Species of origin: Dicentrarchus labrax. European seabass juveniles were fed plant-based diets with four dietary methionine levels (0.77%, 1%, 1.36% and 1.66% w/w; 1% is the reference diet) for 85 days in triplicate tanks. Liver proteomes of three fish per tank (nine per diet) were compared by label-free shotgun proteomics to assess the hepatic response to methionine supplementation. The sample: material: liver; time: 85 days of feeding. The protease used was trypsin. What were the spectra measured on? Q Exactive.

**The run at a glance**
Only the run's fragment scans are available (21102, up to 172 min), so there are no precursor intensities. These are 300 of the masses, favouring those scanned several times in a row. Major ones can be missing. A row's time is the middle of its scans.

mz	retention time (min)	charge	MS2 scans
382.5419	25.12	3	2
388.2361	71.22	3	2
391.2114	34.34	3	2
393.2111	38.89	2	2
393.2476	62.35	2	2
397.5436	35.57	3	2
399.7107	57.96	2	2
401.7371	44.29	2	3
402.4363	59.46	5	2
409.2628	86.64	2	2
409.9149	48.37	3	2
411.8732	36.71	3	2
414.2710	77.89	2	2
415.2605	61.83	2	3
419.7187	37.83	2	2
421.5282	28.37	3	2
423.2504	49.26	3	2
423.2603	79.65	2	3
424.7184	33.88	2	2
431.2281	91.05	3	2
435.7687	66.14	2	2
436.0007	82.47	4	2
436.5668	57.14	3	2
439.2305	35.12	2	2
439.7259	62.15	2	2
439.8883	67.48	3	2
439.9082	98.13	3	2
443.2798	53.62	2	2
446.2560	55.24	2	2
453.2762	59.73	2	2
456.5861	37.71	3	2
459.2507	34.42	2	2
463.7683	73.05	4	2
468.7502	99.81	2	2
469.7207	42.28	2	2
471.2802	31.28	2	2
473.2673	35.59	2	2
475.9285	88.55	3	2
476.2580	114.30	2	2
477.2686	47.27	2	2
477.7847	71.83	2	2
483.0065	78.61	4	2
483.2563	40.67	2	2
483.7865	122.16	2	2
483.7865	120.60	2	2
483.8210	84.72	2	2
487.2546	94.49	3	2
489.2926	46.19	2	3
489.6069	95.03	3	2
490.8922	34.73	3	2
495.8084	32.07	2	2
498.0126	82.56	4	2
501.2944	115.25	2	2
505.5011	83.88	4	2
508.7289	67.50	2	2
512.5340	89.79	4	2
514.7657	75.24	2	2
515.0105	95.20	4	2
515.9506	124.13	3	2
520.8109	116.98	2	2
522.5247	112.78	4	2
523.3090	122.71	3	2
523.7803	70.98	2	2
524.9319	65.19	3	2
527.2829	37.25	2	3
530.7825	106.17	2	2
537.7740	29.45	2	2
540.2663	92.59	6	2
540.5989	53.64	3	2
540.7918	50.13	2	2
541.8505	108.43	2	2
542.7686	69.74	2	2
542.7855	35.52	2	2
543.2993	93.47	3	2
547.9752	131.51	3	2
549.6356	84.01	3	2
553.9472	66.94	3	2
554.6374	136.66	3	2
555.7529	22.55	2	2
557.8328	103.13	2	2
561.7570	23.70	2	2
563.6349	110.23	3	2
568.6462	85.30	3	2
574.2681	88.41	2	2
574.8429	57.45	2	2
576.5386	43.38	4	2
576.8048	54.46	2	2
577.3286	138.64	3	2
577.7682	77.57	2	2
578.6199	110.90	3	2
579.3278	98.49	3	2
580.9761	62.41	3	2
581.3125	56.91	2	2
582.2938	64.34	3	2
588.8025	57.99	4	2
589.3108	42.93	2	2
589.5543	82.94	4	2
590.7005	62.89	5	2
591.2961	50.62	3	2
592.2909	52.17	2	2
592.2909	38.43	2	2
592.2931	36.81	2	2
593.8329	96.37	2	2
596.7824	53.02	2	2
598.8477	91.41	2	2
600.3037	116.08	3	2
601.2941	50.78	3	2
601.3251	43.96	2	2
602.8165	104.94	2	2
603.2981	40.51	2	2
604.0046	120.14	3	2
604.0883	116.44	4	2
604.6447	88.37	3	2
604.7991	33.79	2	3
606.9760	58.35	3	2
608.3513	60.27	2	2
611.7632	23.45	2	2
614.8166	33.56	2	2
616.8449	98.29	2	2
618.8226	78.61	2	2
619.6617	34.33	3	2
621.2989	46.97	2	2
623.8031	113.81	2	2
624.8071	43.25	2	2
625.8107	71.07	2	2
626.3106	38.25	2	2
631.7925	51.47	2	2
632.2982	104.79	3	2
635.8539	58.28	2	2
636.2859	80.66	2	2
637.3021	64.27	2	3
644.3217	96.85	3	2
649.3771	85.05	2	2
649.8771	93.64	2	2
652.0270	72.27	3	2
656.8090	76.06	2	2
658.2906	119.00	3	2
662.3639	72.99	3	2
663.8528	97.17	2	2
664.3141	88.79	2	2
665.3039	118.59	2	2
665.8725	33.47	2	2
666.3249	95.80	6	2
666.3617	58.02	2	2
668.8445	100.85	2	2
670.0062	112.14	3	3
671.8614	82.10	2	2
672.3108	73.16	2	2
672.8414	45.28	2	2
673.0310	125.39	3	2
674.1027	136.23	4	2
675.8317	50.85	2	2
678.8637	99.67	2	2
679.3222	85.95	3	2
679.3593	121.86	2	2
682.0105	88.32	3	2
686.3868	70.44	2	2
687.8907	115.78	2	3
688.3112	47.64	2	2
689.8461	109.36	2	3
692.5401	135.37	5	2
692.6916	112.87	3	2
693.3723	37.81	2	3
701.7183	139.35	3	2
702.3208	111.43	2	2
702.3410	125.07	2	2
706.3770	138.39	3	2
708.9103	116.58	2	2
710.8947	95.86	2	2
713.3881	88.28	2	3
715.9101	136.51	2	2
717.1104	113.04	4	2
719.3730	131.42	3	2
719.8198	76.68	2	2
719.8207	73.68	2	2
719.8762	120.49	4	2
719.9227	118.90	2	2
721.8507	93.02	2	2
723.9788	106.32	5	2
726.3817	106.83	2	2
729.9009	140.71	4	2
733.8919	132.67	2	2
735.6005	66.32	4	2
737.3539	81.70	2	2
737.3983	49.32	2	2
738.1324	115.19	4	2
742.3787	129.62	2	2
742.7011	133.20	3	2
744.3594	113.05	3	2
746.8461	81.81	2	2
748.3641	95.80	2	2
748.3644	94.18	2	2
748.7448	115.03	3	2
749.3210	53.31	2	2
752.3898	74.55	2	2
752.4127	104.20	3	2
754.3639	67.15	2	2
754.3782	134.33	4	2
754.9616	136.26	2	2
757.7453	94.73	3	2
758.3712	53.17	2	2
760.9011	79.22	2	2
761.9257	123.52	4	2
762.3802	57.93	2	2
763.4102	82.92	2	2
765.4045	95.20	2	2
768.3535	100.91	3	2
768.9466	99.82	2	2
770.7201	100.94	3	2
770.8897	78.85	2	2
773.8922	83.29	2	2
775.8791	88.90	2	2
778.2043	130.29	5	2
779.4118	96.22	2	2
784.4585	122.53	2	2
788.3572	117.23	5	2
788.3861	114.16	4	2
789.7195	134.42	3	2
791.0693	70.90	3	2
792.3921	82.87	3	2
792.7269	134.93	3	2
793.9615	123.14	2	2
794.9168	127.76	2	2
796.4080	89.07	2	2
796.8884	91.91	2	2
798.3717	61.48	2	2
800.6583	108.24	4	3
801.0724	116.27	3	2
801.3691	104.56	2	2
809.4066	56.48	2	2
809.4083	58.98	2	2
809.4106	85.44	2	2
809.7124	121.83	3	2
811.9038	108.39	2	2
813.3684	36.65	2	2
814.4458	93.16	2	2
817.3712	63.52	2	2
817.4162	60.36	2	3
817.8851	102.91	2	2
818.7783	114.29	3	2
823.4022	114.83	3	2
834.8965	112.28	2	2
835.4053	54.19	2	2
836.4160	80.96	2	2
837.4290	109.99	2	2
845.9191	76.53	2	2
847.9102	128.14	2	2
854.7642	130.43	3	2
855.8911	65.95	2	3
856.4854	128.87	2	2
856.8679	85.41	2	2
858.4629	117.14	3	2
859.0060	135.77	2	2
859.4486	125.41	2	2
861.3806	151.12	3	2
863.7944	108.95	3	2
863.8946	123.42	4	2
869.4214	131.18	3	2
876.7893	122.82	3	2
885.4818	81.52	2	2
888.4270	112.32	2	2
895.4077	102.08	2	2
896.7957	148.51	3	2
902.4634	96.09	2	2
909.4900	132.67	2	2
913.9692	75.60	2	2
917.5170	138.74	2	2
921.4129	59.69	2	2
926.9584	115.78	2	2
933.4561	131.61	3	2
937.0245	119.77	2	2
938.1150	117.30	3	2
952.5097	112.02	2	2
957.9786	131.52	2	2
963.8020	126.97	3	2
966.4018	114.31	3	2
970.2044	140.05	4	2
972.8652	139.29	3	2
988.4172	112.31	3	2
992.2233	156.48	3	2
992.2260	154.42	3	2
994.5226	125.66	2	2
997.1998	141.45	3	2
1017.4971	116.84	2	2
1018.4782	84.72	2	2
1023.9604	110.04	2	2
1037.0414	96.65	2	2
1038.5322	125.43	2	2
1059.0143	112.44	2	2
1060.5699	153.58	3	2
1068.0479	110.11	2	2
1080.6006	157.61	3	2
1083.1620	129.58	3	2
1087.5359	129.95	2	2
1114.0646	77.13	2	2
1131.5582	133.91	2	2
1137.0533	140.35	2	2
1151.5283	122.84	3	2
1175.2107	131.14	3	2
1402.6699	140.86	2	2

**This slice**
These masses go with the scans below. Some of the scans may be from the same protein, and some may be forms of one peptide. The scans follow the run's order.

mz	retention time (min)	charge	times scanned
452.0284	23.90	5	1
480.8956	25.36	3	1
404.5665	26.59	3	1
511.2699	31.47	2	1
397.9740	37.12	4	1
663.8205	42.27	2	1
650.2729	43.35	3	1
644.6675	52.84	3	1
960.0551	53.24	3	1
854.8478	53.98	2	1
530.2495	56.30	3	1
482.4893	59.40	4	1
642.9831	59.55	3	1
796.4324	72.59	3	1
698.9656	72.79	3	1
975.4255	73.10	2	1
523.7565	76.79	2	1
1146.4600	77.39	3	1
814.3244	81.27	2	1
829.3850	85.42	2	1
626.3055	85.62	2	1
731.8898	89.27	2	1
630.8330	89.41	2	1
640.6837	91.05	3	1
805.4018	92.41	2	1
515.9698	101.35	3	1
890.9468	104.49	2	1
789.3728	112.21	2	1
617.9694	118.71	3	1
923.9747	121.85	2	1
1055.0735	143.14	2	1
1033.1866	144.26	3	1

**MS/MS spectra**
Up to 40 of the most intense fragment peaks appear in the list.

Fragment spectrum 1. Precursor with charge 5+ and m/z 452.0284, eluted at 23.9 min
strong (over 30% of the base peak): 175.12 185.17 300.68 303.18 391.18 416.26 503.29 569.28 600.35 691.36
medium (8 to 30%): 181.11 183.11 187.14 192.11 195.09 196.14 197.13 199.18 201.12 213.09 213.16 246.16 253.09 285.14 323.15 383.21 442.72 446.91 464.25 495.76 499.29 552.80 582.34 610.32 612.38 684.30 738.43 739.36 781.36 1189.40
Potential peptides:
1. HDLSGRPLNIKEDPDGEHAR - 0.90
From: Heterogeneous nuclear ribonucleoprotein M (myef2, A0A8C4IT06)
Ions assigned: 175.12 [y1] | 192.11 [y3 2+] | 246.16 [y2] | 253.09 [b2] | 285.14 [y5 2+] | 383.21 [y3] | 391.18 [y7 2+] | 495.76 [b9 2+] | 569.28 [y5] | 684.30 [y6] | 781.36 [y7]
Looks chimeric with: QLKEQEPSIAGR (3+, m/z 452.58): 303.18 [y3] | 416.26 [y4] | 499.29 [b4] | 503.29 [y5] | 600.35 [y6]

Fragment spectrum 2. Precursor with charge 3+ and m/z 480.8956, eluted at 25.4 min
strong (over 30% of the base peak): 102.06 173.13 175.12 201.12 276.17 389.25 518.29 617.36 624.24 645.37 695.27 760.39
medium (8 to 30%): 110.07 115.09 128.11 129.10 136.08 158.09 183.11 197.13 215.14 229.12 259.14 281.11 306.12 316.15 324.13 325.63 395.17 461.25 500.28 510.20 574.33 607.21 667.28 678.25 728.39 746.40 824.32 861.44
Potential peptides:
1. ADHADNAEVEITR - 0.99
From: cAMP-dependent protein kinase type II-alpha regulatory subunit (A0A8P4KDA0)
Ions assigned: 102.06 [Imm-E] | 110.07 [Imm-H] | 158.09 [y1-NH3] | 175.12 [y1] | 197.13 [int. IT-H2O] | 215.14 [int. IT] | 229.12 [int. EV] | 259.14 [y2-NH3] | 276.17 [y2] | 306.12 [b3-H2O] | 324.13 [b3] | 389.25 [y3] | 395.17 [b4] | 500.28 [y4-H2O] | 510.20 [b5] | 518.29 [y4] | 607.21 [b6-NH3] | 617.36 [y5] | 624.24 [b6] | 667.28 [a7] | 678.25 [b7-NH3] | 695.27 [b7] | 728.39 [y6-H2O] | 746.40 [y6] | 824.32 [b8]
Looks chimeric with: VTDALNATR (2+, m/z 480.76): 201.12 [b2] | 316.15 [b3] | 461.25 [y4] | 574.33 [y5] | 645.37 [y6] | 760.39 [y7] | 861.44 [y8]

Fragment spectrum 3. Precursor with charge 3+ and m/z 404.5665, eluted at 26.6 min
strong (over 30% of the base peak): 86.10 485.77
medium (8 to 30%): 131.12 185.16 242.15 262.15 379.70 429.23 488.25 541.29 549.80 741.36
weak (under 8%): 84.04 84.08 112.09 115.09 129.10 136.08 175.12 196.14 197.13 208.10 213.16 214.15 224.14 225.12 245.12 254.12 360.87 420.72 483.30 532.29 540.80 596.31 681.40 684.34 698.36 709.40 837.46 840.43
Potential peptides:
1. IQLVGGRPESR - 0.99
From: Soluble scavenger receptor cysteine-rich domain-containing protein SSC5D (LOC127367859, A0A8C4EB76)
Ions assigned: 84.04 [Imm-E-H2O] | 86.10 [Imm-L/I] | 112.09 [Imm-R-NH3] | 175.12 [y1] | 185.16 [int. LV-CO] | 213.16 [int. LV] | 214.15 [a2] | 224.14 [b2-H2O] | 225.12 [b2-NH3] | 242.15 [b2] | 245.12 [y2-NH3] | 262.15 [y2] | 379.70 [y7 2+] | 420.72 [y8-NH3 2+] | 429.23 [y8 2+] | 485.77 [y9 2+] | 488.25 [y4] | 540.80 [y10-H2O 2+] | 541.29 [y10-NH3 2+] | 549.80 [y10 2+] | 684.34 [y6-NH3] | 741.36 [y7-NH3] | 840.43 [y8-NH3]

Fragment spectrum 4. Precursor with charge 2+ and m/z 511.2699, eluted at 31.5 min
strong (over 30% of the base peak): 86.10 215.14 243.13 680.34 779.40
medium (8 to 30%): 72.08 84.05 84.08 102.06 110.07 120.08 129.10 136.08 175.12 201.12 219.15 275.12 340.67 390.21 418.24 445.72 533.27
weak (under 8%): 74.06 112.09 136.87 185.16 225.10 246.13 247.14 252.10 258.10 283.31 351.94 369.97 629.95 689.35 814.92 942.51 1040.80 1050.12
Potential peptides:
1. LEVFDKDR - 0.99
From: Soluble scavenger receptor cysteine-rich domain-containing protein SSC5D (LOC127367859, A0A8C4EB76)
Ions assigned: 72.08 [Imm-V] | 84.05 [Imm-E-H2O] | 84.08 [Imm-K-NH3] | 86.10 [Imm-L/I] | 102.06 [Imm-E] | 112.09 [Imm-R-NH3] | 120.08 [Imm-F] | 175.12 [y1] | 215.14 [a2] | 219.15 [int. VF-CO] | 243.13 [b2] | 247.14 [int. VF] | 340.67 [y5 2+] | 390.21 [y6 2+] | 418.24 [y3] | 445.72 [y7-H2O 2+] | 533.27 [y4] | 680.34 [y5] | 779.40 [y6]

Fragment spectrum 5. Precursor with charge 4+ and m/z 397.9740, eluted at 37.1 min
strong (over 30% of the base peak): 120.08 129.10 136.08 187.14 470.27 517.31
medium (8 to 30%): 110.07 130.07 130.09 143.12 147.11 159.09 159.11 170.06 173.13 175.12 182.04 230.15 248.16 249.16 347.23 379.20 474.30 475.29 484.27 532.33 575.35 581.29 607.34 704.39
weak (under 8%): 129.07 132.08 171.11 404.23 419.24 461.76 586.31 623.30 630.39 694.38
Potential peptides:
1. RGQC(cam)VRPLFGAVTK - 0.99
From: Fibrillin-1 (fbn1, A0A8P4KN02)
Ions assigned: 120.08 [Imm-F] | 129.10 [y1-H2O] | 130.09 [y1-NH3] | 147.11 [y1] | 230.15 [y2-H2O] | 248.16 [y2] | 347.23 [y3] | 379.20 [b6 2+] | 475.29 [y5] | 484.27 [b8 2+] | 586.31 [b10 2+]

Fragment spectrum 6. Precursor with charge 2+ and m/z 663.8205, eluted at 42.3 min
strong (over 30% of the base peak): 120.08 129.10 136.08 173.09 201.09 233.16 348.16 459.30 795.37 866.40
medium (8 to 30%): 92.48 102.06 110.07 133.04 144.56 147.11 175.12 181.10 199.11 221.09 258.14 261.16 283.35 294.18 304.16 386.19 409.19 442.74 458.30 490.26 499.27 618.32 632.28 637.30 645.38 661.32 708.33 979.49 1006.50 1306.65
Potential peptides:
1. AEFLASAC(cam)TTQK - 0.99
From: Gamma-glutamylaminecyclotransferase (LOC127378561, A0A8P4KBY4)
Ions assigned: 102.06 [Imm-E] | 120.08 [Imm-F] | 129.10 [y1-H2O] | 133.04 [Imm-C(cam)] | 147.11 [y1] | 173.09 [a2] | 201.09 [b2] | 233.16 [int. FL-CO] | 258.14 [y2-NH3] | 261.16 [int. FL] | 348.16 [b3] | 637.30 [y5] | 708.33 [y6] | 795.37 [y7] | 866.40 [y8] | 979.49 [y9]

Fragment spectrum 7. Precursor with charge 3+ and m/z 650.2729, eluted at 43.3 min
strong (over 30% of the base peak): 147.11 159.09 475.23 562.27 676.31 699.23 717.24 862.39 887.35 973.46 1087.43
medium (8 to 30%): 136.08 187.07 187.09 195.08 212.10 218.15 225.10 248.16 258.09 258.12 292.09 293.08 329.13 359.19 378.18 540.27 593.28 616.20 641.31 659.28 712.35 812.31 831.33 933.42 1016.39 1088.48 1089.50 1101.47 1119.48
Potential peptides:
1. SHC(cam)C(cam)ATLGEAWNSPC(cam)AK - 0.99
From: Fibrillin-1 (fbn1, A0A8P4KN02)
Ions assigned: 147.11 [y1] | 159.09 [Imm-W] | 187.07 [int. GE] | 218.15 [y2] | 225.10 [b2] | 258.09 [int. PC(cam)] | 258.12 [int. AW] | 329.13 [int. PC(cam)A] | 378.18 [y3] | 475.23 [y4] | 562.27 [y5] | 616.20 [b5] | 659.28 [y6-NH3] | 676.31 [y6] | 699.23 [b6-H2O] | 717.24 [b6] | 812.31 [b7-H2O] | 862.39 [y7] | 887.35 [b8] | 933.42 [y8] | 1016.39 [b9] | 1087.43 [b10] | 1101.47 [y10-H2O] | 1119.48 [y10]

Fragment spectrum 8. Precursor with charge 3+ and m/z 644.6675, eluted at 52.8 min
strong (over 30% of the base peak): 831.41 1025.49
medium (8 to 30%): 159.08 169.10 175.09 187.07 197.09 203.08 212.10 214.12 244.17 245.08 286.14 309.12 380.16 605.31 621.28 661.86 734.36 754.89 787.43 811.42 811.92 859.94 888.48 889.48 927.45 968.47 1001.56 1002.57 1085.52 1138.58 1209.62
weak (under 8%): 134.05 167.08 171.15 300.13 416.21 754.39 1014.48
Potential peptides:
1. VNPNGGAIALGHPLGC(cam)TGAR - 0.99
From: 3-ketoacyl-CoA thiolase B, peroxisomal (A0A8P4GCH1)
Ions assigned: 159.08 [int. TG] | 197.09 [b2-NH3] | 212.10 [int. NP] | 214.12 [b2] | 300.13 [int. NGGA] | 416.21 [y8 2+] | 605.31 [y12 2+] | 621.28 [y6] | 661.86 [y13 2+] | 734.36 [y7] | 754.39 [y16 2+] | 754.89 [y16 2+ iso1] | 811.42 [y17 2+] | 811.92 [y17 2+ iso1] | 831.41 [y8] | 859.94 [y18 2+] | 968.47 [y9] | 1025.49 [y10] | 1138.58 [y11] | 1209.62 [y12]
Looks chimeric with: DAVITSNGALTPK (2+, m/z 643.85): 187.07 [b2] | 244.17 [y2] | 286.14 [b3] | 787.43 [y8] | 888.48 [y9] | 1001.56 [y10]

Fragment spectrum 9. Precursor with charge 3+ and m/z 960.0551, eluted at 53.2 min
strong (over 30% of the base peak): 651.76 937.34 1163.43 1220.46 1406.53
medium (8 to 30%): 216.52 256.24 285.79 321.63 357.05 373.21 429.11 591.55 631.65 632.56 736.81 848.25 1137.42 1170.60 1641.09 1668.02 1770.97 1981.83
Potential peptides:
1. HRVDAC(cam)C(cam)C(cam)SVGVAWGPEC(cam)DEC(cam)PEK - 0.90
From: Fibrillin-1 (fbn1, A0A8P4KN02)
Ions assigned: 373.21 [y3] | 651.76 [b11 2+] | 736.81 [b13 2+] | 937.34 [y7] | 1163.43 [y9] | 1220.46 [y10] | 1406.53 [y11]

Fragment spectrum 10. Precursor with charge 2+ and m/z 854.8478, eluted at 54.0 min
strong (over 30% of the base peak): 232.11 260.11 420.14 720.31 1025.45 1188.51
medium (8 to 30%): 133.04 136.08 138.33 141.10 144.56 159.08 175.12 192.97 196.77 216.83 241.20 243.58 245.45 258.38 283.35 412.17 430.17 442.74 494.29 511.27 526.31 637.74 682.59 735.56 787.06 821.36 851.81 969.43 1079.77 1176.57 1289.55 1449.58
Potential peptides:
1. C(cam)VC(cam)TYGFTGAQC(cam)ER - 0.99
From: Fibrillin-1 (fbn1, A0A8P4KN02)
Ions assigned: 133.04 [a1] | 136.08 [Imm-Y] | 159.08 [int. TG] | 175.12 [y1] | 232.11 [a2] | 260.11 [b2] | 420.14 [b3] | 720.31 [y6] | 821.36 [y7] | 1025.45 [y9] | 1188.51 [y10] | 1289.55 [y11] | 1449.58 [y12]

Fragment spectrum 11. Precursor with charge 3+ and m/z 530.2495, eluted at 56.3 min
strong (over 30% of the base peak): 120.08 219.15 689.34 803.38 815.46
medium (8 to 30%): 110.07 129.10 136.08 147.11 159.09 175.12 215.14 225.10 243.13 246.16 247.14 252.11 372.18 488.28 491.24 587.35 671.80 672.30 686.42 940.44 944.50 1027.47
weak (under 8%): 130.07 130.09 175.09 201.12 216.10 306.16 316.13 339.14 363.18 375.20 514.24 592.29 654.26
Potential peptides:
1. VFWESHNPTQGMR - 0.99
From: Mitochondrial peptide methionine sulfoxide reductase (msraa, A0A8P4KIS9)
Ions assigned: 110.07 [Imm-H] | 120.08 [Imm-F] | 159.09 [Imm-W] | 175.12 [y1] | 219.15 [a2] | 225.10 [int. SH] | 247.14 [b2] | 252.11 [int. HN] | 306.16 [y2] | 316.13 [int. WE] | 339.14 [int. SHN] | 363.18 [y3] | 491.24 [y4] | 514.24 [y9 2+] | 592.29 [y5] | 671.80 [y11 2+] | 672.30 [y11 2+ iso1] | 689.34 [y6] | 803.38 [y7] | 940.44 [y8] | 1027.47 [y9]
Looks chimeric with: IEEVVLEAR (2+, m/z 529.30): 243.13 [b2] | 246.16 [y2] | 372.18 [b3] | 375.20 [y3] | 488.28 [y4] | 587.35 [y5] | 686.42 [y6] | 815.46 [y7] | 944.50 [y8]

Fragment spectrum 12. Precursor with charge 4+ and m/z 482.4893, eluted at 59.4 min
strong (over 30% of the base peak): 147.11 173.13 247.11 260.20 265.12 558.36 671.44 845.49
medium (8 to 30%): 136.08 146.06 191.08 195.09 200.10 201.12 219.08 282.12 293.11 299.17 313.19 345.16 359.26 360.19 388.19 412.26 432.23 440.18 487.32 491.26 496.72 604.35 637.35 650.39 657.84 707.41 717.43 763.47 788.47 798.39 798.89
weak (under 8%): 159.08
Potential peptides:
1. MSISGHSMGGHGALIC(cam)ALK - 0.99
From: S-formylglutathione hydrolase (esd, A0A8P4K8E5)
Ions assigned: 147.11 [y1] | 191.08 [a2] | 219.08 [b2] | 260.20 [y2] | 282.12 [int. SGH] | 345.16 [int. IC(cam)A] | 491.26 [y4] | 604.35 [y5] | 657.84 [y13 2+] | 717.43 [y6] | 788.47 [y7] | 798.39 [y16 2+] | 798.89 [y16 2+ iso1] | 845.49 [y8]

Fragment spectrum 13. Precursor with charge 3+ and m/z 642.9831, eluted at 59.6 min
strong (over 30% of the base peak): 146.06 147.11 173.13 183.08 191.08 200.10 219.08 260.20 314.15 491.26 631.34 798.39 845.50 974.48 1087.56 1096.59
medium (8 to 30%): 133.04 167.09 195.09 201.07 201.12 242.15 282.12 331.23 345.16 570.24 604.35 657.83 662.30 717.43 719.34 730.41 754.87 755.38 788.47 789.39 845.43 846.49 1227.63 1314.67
Same neutral mass as scan 12, at another charge and at about the same time. Shared peaks include scan 12's y1, y2, y4, y5, y6, y7, y13 2+ and y16 2+.
Potential peptides:
1. MSISGHSMGGHGALIC(cam)ALK - 0.99
From: S-formylglutathione hydrolase (esd, A0A8P4K8E5)
Ions assigned: 133.04 [Imm-C(cam)] | 147.11 [y1] | 167.09 [int. GH-CO] | 173.13 [int. SI-CO] | 191.08 [a2] | 195.09 [int. GH] | 201.07 [b2-H2O] | 201.12 [int. SI] | 219.08 [b2] | 242.15 [int. GAL] | 260.20 [y2] | 282.12 [int. SGH] | 314.15 [b3-H2O] | 331.23 [y3] | 345.16 [int. IC(cam)A] | 491.26 [y4] | 570.24 [b12 2+] | 604.35 [y5] | 657.83 [y13 2+] | 662.30 [b14 2+] | 717.43 [y6] | 754.87 [y15 2+] | 755.38 [y15 2+ iso1] | 788.47 [y7] | 789.39 [y16-H2O 2+] | 798.39 [y16 2+] | 1096.59 [y11] | 1227.63 [y12] | 1314.67 [y13]

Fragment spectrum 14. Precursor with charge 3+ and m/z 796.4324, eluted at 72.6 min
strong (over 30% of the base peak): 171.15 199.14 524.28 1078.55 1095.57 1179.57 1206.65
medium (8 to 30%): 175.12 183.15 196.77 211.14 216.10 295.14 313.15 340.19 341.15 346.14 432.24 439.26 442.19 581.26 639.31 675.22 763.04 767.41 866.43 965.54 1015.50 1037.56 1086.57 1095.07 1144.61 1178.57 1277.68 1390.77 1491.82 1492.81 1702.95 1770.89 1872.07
Potential peptides:
1. VVDGSPIEVTLAKPVDKDSYVR - 0.99
From: APOBEC1 complementation factor (a1cf, A0A8P4FYY2)
Ions assigned: 171.15 [a2] | 175.12 [y1] | 183.15 [int. PI-CO] | 199.14 [b2] | 211.14 [int. PI] | 340.19 [int. PIE] | 439.26 [int. PIEV] | 524.28 [y4] | 639.31 [y5] | 767.41 [y6] | 965.54 [y17 2+] | 1037.56 [y19 2+] | 1078.55 [y9] | 1095.07 [y20 2+] | 1095.57 [y20 2+ iso1] | 1144.61 [y21 2+] | 1206.65 [y10] | 1277.68 [y11] | 1390.77 [y12] | 1491.82 [y13]

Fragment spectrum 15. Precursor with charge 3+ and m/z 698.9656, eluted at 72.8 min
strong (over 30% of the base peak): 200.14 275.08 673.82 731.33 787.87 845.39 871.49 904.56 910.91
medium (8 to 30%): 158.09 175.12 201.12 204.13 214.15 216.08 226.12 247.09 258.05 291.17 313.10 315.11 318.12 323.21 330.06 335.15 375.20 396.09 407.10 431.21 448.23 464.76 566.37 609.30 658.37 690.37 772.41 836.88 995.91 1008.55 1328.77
Potential peptides:
1. NC(cam)MDIDEC(cam)ERNPLLC(cam)R - 0.99
From: Fibrillin-1 (fbn1, A0A8P4KN02)
Ions assigned: 158.09 [y1-NH3] | 175.12 [y1] | 247.09 [a2] | 258.05 [b2-NH3] | 275.08 [b2] | 318.12 [y2-NH3] | 335.15 [y2] | 407.10 [int. C(cam)MD] | 431.21 [y3-NH3] | 448.23 [y3] | 464.76 [y7 2+] | 609.30 [y9 2+] | 658.37 [y5] | 673.82 [y10 2+] | 731.33 [y11 2+] | 772.41 [y6] | 787.87 [y12 2+] | 836.88 [y13-NH3 2+] | 845.39 [y13 2+] | 910.91 [y14 2+]

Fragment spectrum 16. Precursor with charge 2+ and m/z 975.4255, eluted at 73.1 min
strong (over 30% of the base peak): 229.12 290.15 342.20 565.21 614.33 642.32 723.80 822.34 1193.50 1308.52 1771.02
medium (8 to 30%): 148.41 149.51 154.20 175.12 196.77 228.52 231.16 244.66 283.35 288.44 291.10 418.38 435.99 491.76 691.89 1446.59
Potential peptides:
1. VELYHN(deam)GQWGTVC(cam)DDR - 0.90
From: Soluble scavenger receptor cysteine-rich domain-containing protein SSC5D (LOC127367859, A0A8C4EB76)
Ions assigned: 175.12 [y1] | 229.12 [b2] | 290.15 [y2] | 342.20 [b3] | 565.21 [y4] | 614.33 [a5] | 642.32 [b5] | 822.34 [y7] | 1193.50 [y10] | 1308.52 [y11]

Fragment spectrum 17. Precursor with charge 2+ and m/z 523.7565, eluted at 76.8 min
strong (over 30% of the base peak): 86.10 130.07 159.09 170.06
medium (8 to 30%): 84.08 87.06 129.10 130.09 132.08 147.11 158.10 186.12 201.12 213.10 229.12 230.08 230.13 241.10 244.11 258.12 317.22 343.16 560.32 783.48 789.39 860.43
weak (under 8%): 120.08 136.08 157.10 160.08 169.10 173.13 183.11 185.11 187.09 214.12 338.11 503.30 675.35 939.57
Potential peptides:
1. WANDGWGLK - 0.99
From: Calnexin (canx, A0A8C4NQV1)
Ions assigned: 84.08 [Imm-K-NH3] | 86.10 [Imm-L/I] | 87.06 [Imm-N] | 129.10 [y1-H2O] | 130.09 [y1-NH3] | 147.11 [y1] | 159.09 [Imm-W] | 230.08 [int. ND] | 230.13 [a2] | 244.11 [int. GW] | 258.12 [b2] | 317.22 [y3] | 503.30 [y4] | 560.32 [y5] | 675.35 [y6] | 789.39 [y7] | 860.43 [y8]

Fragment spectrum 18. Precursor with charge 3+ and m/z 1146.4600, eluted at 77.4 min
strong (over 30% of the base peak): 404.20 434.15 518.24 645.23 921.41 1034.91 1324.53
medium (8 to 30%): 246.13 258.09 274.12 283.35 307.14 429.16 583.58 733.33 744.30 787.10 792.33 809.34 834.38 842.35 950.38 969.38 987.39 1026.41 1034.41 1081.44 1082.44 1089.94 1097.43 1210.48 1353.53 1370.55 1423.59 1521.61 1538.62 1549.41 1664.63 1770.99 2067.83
Potential peptides:
1. C(cam)LC(cam)PTGFNYEQPGGGC(cam)TDVNEC(cam)STSQNPC(cam)K - 0.99
From: Fibrillin-1 (fbn1, A0A8P4KN02)
Ions assigned: 246.13 [a2] | 258.09 [int. C(cam)P] | 274.12 [b2] | 307.14 [y2] | 404.20 [y3] | 429.16 [int. PGGGC(cam)] | 434.15 [b3] | 518.24 [y4] | 733.33 [y6] | 834.38 [y7] | 921.41 [y8] | 950.38 [b8] | 1034.41 [y19 2+] | 1034.91 [y19 2+ iso1] | 1081.44 [y9] | 1082.44 [y9 iso1] | 1210.48 [y10] | 1324.53 [y11] | 1353.53 [b11-NH3] | 1370.55 [b11] | 1423.59 [y12] | 1538.62 [y13] | 2067.83 [y19]

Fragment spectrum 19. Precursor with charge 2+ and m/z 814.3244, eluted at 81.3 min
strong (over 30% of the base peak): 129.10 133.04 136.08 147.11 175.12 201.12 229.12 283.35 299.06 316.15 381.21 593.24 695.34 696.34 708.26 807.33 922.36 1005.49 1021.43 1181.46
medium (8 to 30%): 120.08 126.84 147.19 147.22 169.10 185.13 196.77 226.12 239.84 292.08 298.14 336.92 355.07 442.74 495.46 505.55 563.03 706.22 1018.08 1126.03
Potential peptides:
1. DLSMC(cam)VDVDEC(cam)ER - 0.99
From: Fibrillin-1 (fbn1, A0A8P4KN02)
Ions assigned: 133.04 [Imm-C(cam)] | 175.12 [y1] | 201.12 [a2] | 229.12 [b2] | 292.08 [int. MC(cam)] | 298.14 [b3-H2O] | 316.15 [b3] | 593.24 [y4] | 708.26 [y5] | 807.33 [y6] | 922.36 [y7] | 1021.43 [y8] | 1181.46 [y9]

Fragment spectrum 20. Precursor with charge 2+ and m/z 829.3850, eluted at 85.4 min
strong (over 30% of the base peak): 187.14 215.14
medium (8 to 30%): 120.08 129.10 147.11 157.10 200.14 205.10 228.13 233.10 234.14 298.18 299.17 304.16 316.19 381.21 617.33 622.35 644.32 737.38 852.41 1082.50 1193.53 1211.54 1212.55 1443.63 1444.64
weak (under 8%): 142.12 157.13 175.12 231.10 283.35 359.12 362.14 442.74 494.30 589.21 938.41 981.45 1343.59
Potential peptides:
1. TITMETEDDQLFSK - 0.99
From: J domain-containing protein (LOC127369371, A0A8P4K5E8)
Ions assigned: 120.08 [Imm-F] | 129.10 [y1-H2O] | 147.11 [y1] | 187.14 [a2] | 205.10 [int. TM-CO] | 215.14 [b2] | 231.10 [int. ET] | 233.10 [int. TM] | 234.14 [y2] | 298.18 [b3-H2O] | 316.19 [b3] | 359.12 [int. DDQ] | 362.14 [int. TME] | 381.21 [y3] | 494.30 [y4] | 622.35 [y5] | 737.38 [y6] | 852.41 [y7] | 981.45 [y8] | 1082.50 [y9] | 1193.53 [y10-H2O] | 1211.54 [y10] | 1212.55 [y10 iso1] | 1443.63 [y12] | 1444.64 [y12 iso1]

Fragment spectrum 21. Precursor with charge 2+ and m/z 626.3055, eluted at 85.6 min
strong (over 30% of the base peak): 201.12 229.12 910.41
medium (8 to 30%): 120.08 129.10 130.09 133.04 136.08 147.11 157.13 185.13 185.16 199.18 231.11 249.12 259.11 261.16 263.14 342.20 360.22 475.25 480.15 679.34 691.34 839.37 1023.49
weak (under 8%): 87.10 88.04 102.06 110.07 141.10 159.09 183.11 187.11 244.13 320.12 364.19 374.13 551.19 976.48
Potential peptides:
1. DIIAC(cam)GFDVNK - 0.99
From: Tryptophan--tRNA ligase, cytoplasmic (wars1, A0A8C4DBT9)
Ions assigned: 88.04 [a1] | 120.08 [Imm-F] | 129.10 [y1-H2O] | 130.09 [y1-NH3] | 133.04 [Imm-C(cam)] | 147.11 [y1] | 157.13 [int. IA-CO] | 185.13 [int. IA] | 201.12 [a2] | 229.12 [b2] | 244.13 [y2-NH3] | 261.16 [y2] | 320.12 [int. GFD] | 342.20 [b3] | 360.22 [y3] | 475.25 [y4] | 480.15 [int. C(cam)GFD] | 679.34 [y6] | 839.37 [y7] | 910.41 [y8] | 1023.49 [y9]

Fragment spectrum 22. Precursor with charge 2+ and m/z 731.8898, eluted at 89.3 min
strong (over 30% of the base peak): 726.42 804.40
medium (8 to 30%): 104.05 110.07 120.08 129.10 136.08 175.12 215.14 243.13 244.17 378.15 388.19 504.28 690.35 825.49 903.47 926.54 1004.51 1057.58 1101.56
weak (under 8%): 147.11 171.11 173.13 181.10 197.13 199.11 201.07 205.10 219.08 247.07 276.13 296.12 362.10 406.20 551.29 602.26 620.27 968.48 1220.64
Potential peptides:
1. EIYMTVPVGAAGVR - 0.90
From: APOBEC1 complementation factor (a1cf, A0A8P4FYY2)
Ions assigned: 104.05 [Imm-M] | 136.08 [Imm-Y] | 175.12 [y1] | 197.13 [int. VP] | 215.14 [a2] | 243.13 [b2] | 388.19 [b3-H2O] | 406.20 [b3] | 620.27 [b5-H2O] | 726.42 [y8] | 825.49 [y9] | 926.54 [y10] | 1057.58 [y11] | 1220.64 [y12]
Looks chimeric with: MDDPTVNWSLER (2+, m/z 731.84): 247.07 [b2] | 362.10 [b3] | 504.28 [y4] | 690.35 [y5] | 804.40 [y6] | 903.47 [y7] | 1004.51 [y8] | 1101.56 [y9]

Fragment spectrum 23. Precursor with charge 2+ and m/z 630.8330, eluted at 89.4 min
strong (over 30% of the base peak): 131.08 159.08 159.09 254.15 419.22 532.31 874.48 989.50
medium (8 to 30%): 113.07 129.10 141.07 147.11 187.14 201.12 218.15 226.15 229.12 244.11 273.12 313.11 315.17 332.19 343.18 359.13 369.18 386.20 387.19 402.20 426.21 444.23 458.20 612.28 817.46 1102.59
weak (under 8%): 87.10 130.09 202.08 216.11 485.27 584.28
Potential peptides:
1. GTLDGWVISNAK - 0.99
From: Calnexin (canx, A0A8C4NQV1)
Ions assigned: 129.10 [y1-H2O] | 130.09 [y1-NH3] | 131.08 [a2] | 141.07 [b2-H2O] | 147.11 [y1] | 159.08 [b2] | 159.09 [Imm-W] | 201.12 [y2-NH3] | 202.08 [int. SN] | 216.11 [int. GW-CO] | 218.15 [y2] | 229.12 [int. LD] | 244.11 [int. GW] | 254.15 [b3-H2O] | 273.12 [int. SNA] | 315.17 [y3-NH3] | 332.19 [y3] | 343.18 [int. GWV] | 359.13 [int. DGW] | 369.18 [b4-H2O] | 386.20 [int. ISNA] | 387.19 [b4] | 402.20 [y4-NH3] | 419.22 [y4] | 458.20 [int. DGWV] | 532.31 [y5] | 612.28 [b6-H2O] | 817.46 [y7] | 874.48 [y8] | 989.50 [y9] | 1102.59 [y10]

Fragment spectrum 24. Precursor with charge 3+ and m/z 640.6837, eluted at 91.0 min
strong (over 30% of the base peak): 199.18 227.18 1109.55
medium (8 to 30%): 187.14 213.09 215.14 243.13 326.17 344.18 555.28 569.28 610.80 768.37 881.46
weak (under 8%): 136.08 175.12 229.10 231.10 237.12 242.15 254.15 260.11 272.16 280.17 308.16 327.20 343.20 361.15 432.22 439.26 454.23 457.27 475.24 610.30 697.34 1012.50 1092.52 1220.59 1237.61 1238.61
Potential peptides:
1. ILIETLQPMIAQHQER - 0.99
From: Tryptophan--tRNA ligase, cytoplasmic (wars1, A0A8C4DBT9)
Ions assigned: 175.12 [y1] | 187.14 [int. TL-CO] | 199.18 [a2] | 213.09 [int. ET-H2O] | 215.14 [int. TL] | 227.18 [b2] | 229.10 [int. PM] | 231.10 [int. ET] | 242.15 [int. LQ] | 243.13 [int. IE] | 326.17 [int. IET-H2O] | 343.20 [int. TLQ] | 344.18 [int. IET] | 432.22 [y3] | 457.27 [int. LIET] | 555.28 [y9 2+] | 569.28 [y4] | 610.30 [y10-H2O 2+] | 610.80 [y10-NH3 2+] | 697.34 [y5] | 768.37 [y6] | 881.46 [y7] | 1012.50 [y8] | 1092.52 [y9-NH3] | 1109.55 [y9] | 1220.59 [y10-NH3] | 1237.61 [y10] | 1238.61 [y10 iso1]

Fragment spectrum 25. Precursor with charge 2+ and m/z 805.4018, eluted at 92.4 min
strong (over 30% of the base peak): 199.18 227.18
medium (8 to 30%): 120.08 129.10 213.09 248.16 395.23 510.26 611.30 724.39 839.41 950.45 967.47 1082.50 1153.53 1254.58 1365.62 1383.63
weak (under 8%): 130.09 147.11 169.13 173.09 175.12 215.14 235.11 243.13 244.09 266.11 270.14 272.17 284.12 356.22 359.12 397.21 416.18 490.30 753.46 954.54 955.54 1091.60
Potential peptides:
1. LIETADQDLTDFTK - 0.99
From: Thiamine pyrophosphokinase 1 (TPK1, E6ZIH3)
Ions assigned: 120.08 [Imm-F] | 129.10 [y1-H2O] | 130.09 [y1-NH3] | 147.11 [y1] | 173.09 [int. TA] | 199.18 [a2] | 215.14 [int. LT] | 227.18 [b2] | 243.13 [int. IE] | 244.09 [int. DQ] | 248.16 [y2] | 356.22 [b3] | 359.12 [int. DQD] | 395.23 [y3] | 416.18 [int. TADQ] | 510.26 [y4] | 611.30 [y5] | 724.39 [y6] | 839.41 [y7] | 950.45 [y8-NH3] | 967.47 [y8] | 1082.50 [y9] | 1153.53 [y10] | 1254.58 [y11] | 1365.62 [y12-H2O] | 1383.63 [y12]

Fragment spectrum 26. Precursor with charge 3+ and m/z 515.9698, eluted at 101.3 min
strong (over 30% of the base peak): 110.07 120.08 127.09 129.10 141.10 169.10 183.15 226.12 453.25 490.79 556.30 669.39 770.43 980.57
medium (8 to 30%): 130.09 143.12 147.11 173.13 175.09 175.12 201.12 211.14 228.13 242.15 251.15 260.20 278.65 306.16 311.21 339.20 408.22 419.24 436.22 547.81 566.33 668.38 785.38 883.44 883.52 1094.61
Potential peptides:
1. LPAGINPLTLHIMR - 0.99
From: WD repeat-containing protein 44 (wdr44, A0A8C4DL46)
Ions assigned: 110.07 [Imm-H] | 141.10 [int. PA-CO] | 169.10 [int. PA] | 175.12 [y1] | 183.15 [a2] | 211.14 [b2] | 226.12 [int. PAG] | 228.13 [int. IN] | 242.15 [int. AGI] | 251.15 [int. LH] | 278.65 [y4 2+] | 306.16 [y2] | 311.21 [a4] | 339.20 [b4] | 419.24 [y3] | 453.25 [int. PAGIN] | 490.79 [y8 2+] | 547.81 [y9 2+] | 556.30 [y4] | 566.33 [b6] | 668.38 [y12 2+] | 669.39 [y5] | 770.43 [y6] | 883.52 [y7] | 980.57 [y8] | 1094.61 [y9]

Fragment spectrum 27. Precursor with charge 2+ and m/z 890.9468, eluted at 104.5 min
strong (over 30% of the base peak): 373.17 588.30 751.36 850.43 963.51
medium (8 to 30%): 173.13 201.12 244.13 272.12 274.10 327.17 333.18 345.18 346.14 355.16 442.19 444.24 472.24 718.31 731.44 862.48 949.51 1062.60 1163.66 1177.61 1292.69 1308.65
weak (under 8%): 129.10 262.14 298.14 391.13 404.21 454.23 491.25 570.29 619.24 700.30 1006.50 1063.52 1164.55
Potential peptides:
1. VTDGVMDVIVYPSAADK as its M+1 isotope - 0.99
From: APOBEC1 complementation factor (a1cf, A0A8P4FYY2)
Ions assigned: 129.10 [y1-H2O] | 173.13 [a2] | 201.12 [b2] | 244.13 [y2-H2O] | 262.14 [y2] | 272.12 [int. DGV] | 274.10 [int. TDG] | 298.14 [b3-H2O] | 327.17 [int. PSAA] | 333.18 [y3] | 345.18 [a4] | 346.14 [int. VMD] | 355.16 [b4-H2O] | 373.17 [b4] | 404.21 [y4] | 442.19 [int. PSAAD] | 444.24 [a5] | 454.23 [b5-H2O] | 472.24 [b5] | 491.25 [y5] | 570.29 [y6-H2O] | 588.30 [y6] | 700.30 [b7-H2O] | 718.31 [b7] | 751.36 [y7] | 850.43 [y8] | 963.51 [y9] | 1177.61 [y11] | 1308.65 [y12]

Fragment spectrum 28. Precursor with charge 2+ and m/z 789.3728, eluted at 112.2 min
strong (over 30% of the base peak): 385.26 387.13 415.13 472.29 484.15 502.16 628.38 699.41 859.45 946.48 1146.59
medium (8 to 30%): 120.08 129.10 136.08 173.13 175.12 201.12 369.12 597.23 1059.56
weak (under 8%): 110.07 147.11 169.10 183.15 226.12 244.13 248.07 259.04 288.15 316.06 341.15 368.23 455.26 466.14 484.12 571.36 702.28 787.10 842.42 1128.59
Potential peptides:
1. C(cam)DGVSLSC(cam)AGVSPLR - 0.99
From: Soluble scavenger receptor cysteine-rich domain-containing protein SSC5D (LOC127367859, A0A8C4EB76)
Ions assigned: 173.13 [int. SL-CO] | 175.12 [y1] | 201.12 [int. SL] | 226.12 [int. GVS-H2O] | 244.13 [int. GVS] | 248.07 [a2] | 288.15 [int. SLS] | 368.23 [y3-NH3] | 385.26 [y3] | 455.26 [y4-NH3] | 472.29 [y4] | 571.36 [y5] | 628.38 [y6] | 699.41 [y7] | 842.42 [y8-NH3] | 859.45 [y8] | 946.48 [y9] | 1059.56 [y10] | 1146.59 [y11]

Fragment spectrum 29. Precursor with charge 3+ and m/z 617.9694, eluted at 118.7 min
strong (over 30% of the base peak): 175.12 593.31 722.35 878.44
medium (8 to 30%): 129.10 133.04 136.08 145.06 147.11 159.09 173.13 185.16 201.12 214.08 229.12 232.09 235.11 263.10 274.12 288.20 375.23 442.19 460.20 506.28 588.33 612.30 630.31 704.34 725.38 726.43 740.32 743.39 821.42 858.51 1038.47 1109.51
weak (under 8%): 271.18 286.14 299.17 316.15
Potential peptides:
1. SGSIDLGLAC(cam)GVESMSLR - 0.99
From: 3-ketoacyl-CoA thiolase B, peroxisomal (A0A8P4GCH1)
Ions assigned: 133.04 [Imm-C(cam)] | 145.06 [b2] | 173.13 [int. SI-CO] | 175.12 [y1] | 201.12 [int. SI] | 214.08 [b3-H2O] | 229.12 [int. ID] | 232.09 [b3] | 271.18 [y2-NH3] | 286.14 [int. DLG] | 288.20 [y2] | 316.15 [int. SID] | 375.23 [y3] | 442.19 [b5-H2O] | 460.20 [b5] | 506.28 [y4] | 593.31 [y5] | 612.30 [prec-NH3 3+] | 630.31 [b7] | 704.34 [y6-H2O] | 722.35 [y6] | 725.38 [b8-H2O] | 743.39 [b8] | 821.42 [y7] | 878.44 [y8] | 1038.47 [y9] | 1109.51 [y10]

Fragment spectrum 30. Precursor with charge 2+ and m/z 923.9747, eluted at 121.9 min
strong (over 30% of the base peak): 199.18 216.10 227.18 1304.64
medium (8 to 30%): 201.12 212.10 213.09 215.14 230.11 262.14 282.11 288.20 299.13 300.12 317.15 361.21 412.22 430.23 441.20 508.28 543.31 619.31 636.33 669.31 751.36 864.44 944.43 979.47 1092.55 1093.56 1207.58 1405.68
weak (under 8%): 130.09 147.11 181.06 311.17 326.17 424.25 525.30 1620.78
Potential peptides:
1. LLSQTPDIDLDQFVDK - 0.99
From: Calnexin (canx, A0A8C4NQV1)
Ions assigned: 130.09 [y1-NH3] | 147.11 [y1] | 199.18 [a2] | 201.12 [int. LS] | 212.10 [int. QT-H2O] | 213.09 [int. PD] | 216.10 [int. SQ] | 227.18 [b2] | 230.11 [int. QT] | 262.14 [y2] | 299.13 [int. SQT-H2O] | 317.15 [int. SQT] | 326.17 [int. PDI] | 361.21 [y3] | 424.25 [b4-H2O] | 430.23 [int. LSQT] | 441.20 [int. PDID] | 508.28 [y4] | 525.30 [b5-H2O] | 543.31 [b5] | 619.31 [y5-NH3] | 636.33 [y5] | 669.31 [int. PDIDLD] | 751.36 [y6] | 864.44 [y7] | 979.47 [y8] | 1092.55 [y9] | 1093.56 [y9 iso1] | 1207.58 [y10] | 1304.64 [y11] | 1405.68 [y12] | 1620.78 [y14]

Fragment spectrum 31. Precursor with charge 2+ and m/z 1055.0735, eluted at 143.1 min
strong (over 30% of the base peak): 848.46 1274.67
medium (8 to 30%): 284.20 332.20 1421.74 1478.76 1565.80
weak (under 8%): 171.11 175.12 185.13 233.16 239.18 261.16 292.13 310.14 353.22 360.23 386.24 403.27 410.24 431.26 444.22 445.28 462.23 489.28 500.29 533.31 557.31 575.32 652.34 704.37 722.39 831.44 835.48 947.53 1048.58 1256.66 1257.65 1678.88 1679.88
Potential peptides:
1. VALFLSGFPETVPVYTVNR - 0.99
From: 3-ketoacyl-CoA thiolase B, peroxisomal (A0A8P4GCH1)
Ions assigned: 171.11 [b2] | 175.12 [y1] | 185.13 [int. AL] | 233.16 [int. LF-CO] | 261.16 [int. LF] | 284.20 [b3] | 292.13 [int. SGF] | 332.20 [int. ALF] | 403.27 [a4] | 431.26 [b4] | 445.28 [int. ALFL] | 489.28 [y4] | 652.34 [y5] | 831.44 [y7-NH3] | 835.48 [b8] | 848.46 [y7] | 947.53 [y8] | 1048.58 [y9] | 1256.66 [y11-H2O] | 1257.65 [y11-NH3] | 1274.67 [y11] | 1421.74 [y12] | 1478.76 [y13] | 1565.80 [y14] | 1678.88 [y15] | 1679.88 [y15 iso1]

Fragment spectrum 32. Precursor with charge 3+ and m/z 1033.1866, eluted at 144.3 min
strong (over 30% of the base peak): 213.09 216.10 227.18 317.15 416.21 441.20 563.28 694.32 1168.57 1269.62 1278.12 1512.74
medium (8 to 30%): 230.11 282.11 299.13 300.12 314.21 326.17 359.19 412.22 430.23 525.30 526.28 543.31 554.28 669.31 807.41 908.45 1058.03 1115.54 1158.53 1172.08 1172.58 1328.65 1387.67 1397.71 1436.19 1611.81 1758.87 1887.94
Relative to scan 30, this peptide measures about 1250.60 Da heavier. The peaks in common include that scan's b2 and b5. Moved by the same mass: scan 30's y1 to 1397.71 (y12 here), y2 to 1512.74 (y13 here), y3 to 1611.81 (y14 here), y4 to 1758.87 (y15 here).
Potential peptides:
1. LLSQTPDIDLDQFVDKTPYTIMFGPDK - 0.99
From: Calnexin (canx, A0A8C4NQV1)
Ions assigned: 213.09 [int. PD] | 216.10 [int. SQ] | 227.18 [b2] | 230.11 [int. QT] | 299.13 [int. SQT-H2O] | 314.21 [b3] | 317.15 [int. SQT] | 326.17 [int. PDI] | 359.19 [y3] | 416.21 [y4] | 430.23 [int. LSQT] | 441.20 [int. PDID] | 525.30 [b5-H2O] | 526.28 [b5-NH3] | 543.31 [b5] | 554.28 [int. PDIDL] | 563.28 [y5] | 669.31 [int. PDIDLD] | 694.32 [y6] | 807.41 [y7] | 908.45 [y8] | 1058.03 [y18 2+] | 1115.54 [y19 2+] | 1168.57 [y10] | 1172.08 [y20 2+] | 1172.58 [y20 2+ iso1] | 1269.62 [y11] | 1278.12 [y22 2+] | 1328.65 [y23 2+] | 1397.71 [y12] | 1436.19 [y25 2+] | 1512.74 [y13] | 1611.81 [y14] | 1758.87 [y15]

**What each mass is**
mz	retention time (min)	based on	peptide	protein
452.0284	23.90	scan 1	HDLSGRPLNIKEDPDGEHAR	myef2
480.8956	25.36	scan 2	ADHADNAEVEITR	cAMP-dependent protein kinase type II-alpha regulatory subunit (A0A8P4KDA0)
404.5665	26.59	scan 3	IQLVGGRPESR	Soluble scavenger receptor cysteine-rich domain-containing protein SSC5D (A0A8C4EB76)
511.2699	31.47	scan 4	LEVFDKDR	Soluble scavenger receptor cysteine-rich domain-containing protein SSC5D (A0A8C4EB76)
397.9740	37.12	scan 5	RGQC(cam)VRPLFGAVTK	fbn1
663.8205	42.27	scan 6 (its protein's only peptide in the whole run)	AEFLASAC(cam)TTQK	Gamma-glutamylaminecyclotransferase (A0A8P4KBY4) (rests on one peptide)
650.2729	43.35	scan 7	SHC(cam)C(cam)ATLGEAWNSPC(cam)AK	fbn1
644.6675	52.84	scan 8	VNPNGGAIALGHPLGC(cam)TGAR	3-ketoacyl-CoA thiolase B, peroxisomal (A0A8P4GCH1)
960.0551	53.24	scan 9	HRVDAC(cam)C(cam)C(cam)SVGVAWGPEC(cam)DEC(cam)PEK	fbn1
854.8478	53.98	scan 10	C(cam)VC(cam)TYGFTGAQC(cam)ER	fbn1
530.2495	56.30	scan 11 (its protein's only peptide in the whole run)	VFWESHNPTQGMR	msraa (rests on one peptide)
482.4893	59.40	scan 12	MSISGHSMGGHGALIC(cam)ALK	esd
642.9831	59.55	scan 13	MSISGHSMGGHGALIC(cam)ALK	esd
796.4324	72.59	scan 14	VVDGSPIEVTLAKPVDKDSYVR	a1cf
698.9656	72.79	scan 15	NC(cam)MDIDEC(cam)ERNPLLC(cam)R	fbn1
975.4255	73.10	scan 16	VELYHN(deam)GQWGTVC(cam)DDR	Soluble scavenger receptor cysteine-rich domain-containing protein SSC5D (A0A8C4EB76)
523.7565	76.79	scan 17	WANDGWGLK	canx
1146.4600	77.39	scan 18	C(cam)LC(cam)PTGFNYEQPGGGC(cam)TDVNEC(cam)STSQNPC(cam)K	fbn1
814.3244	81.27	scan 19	DLSMC(cam)VDVDEC(cam)ER	fbn1
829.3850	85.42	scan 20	TITMETEDDQLFSK	J domain-containing protein (A0A8P4K5E8)
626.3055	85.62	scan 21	DIIAC(cam)GFDVNK	wars1
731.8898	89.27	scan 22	EIYMTVPVGAAGVR	a1cf
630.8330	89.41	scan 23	GTLDGWVISNAK	canx
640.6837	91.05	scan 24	ILIETLQPMIAQHQER	wars1
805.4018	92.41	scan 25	LIETADQDLTDFTK	TPK1
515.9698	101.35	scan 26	LPAGINPLTLHIMR	wdr44
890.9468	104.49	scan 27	VTDGVMDVIVYPSAADK as its M+1 isotope	a1cf
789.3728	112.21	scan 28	C(cam)DGVSLSC(cam)AGVSPLR	Soluble scavenger receptor cysteine-rich domain-containing protein SSC5D (A0A8C4EB76)
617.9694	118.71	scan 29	SGSIDLGLAC(cam)GVESMSLR	3-ketoacyl-CoA thiolase B, peroxisomal (A0A8P4GCH1)
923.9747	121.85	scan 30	LLSQTPDIDLDQFVDK	canx
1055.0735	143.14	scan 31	VALFLSGFPETVPVYTVNR	3-ketoacyl-CoA thiolase B, peroxisomal (A0A8P4GCH1)
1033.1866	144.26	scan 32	LLSQTPDIDLDQFVDKTPYTIMFGPDK	canx

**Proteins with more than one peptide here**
- Scans 3, 4, 16 and 28: 4 peptides of Soluble scavenger receptor cysteine-rich domain-containing protein SSC5D (LOC127367859, A0A8C4EB76). These scans cover residues 32-42, 250-265, 353-360 and 424-438 of its 1270 residues.
- Scans 5, 7, 9, 10, 15, 18 and 19: 7 peptides of Fibrillin-1 (fbn1, A0A8P4KN02). These scans cover residues 175-188, 705-718, 911-927, 1013-1036, 1148-1163, 1924-1936 and 2670-2699 of its 2914 residues.
- Scans 8, 29 and 31: 3 peptides of 3-ketoacyl-CoA thiolase B, peroxisomal (A0A8P4GCH1). These scans cover residues 101-119, 137-154 and 364-383 of its 422 residues.
- Scans 14, 22 and 27: 3 peptides of APOBEC1 complementation factor (a1cf, A0A8P4FYY2). These scans cover residues 160-176, 291-312 and 385-398 of its 565 residues.
- Scans 17, 23, 30 and 32: 4 peptides of Calnexin (canx, A0A8C4NQV1). These scans cover residues 99-110, 188-214 and 471-479 of its 662 residues.
- Scans 21 and 24: 2 peptides of Tryptophan--tRNA ligase, cytoplasmic (wars1, A0A8C4DBT9). These scans cover residues 227-237 and 439-454 of its 476 residues.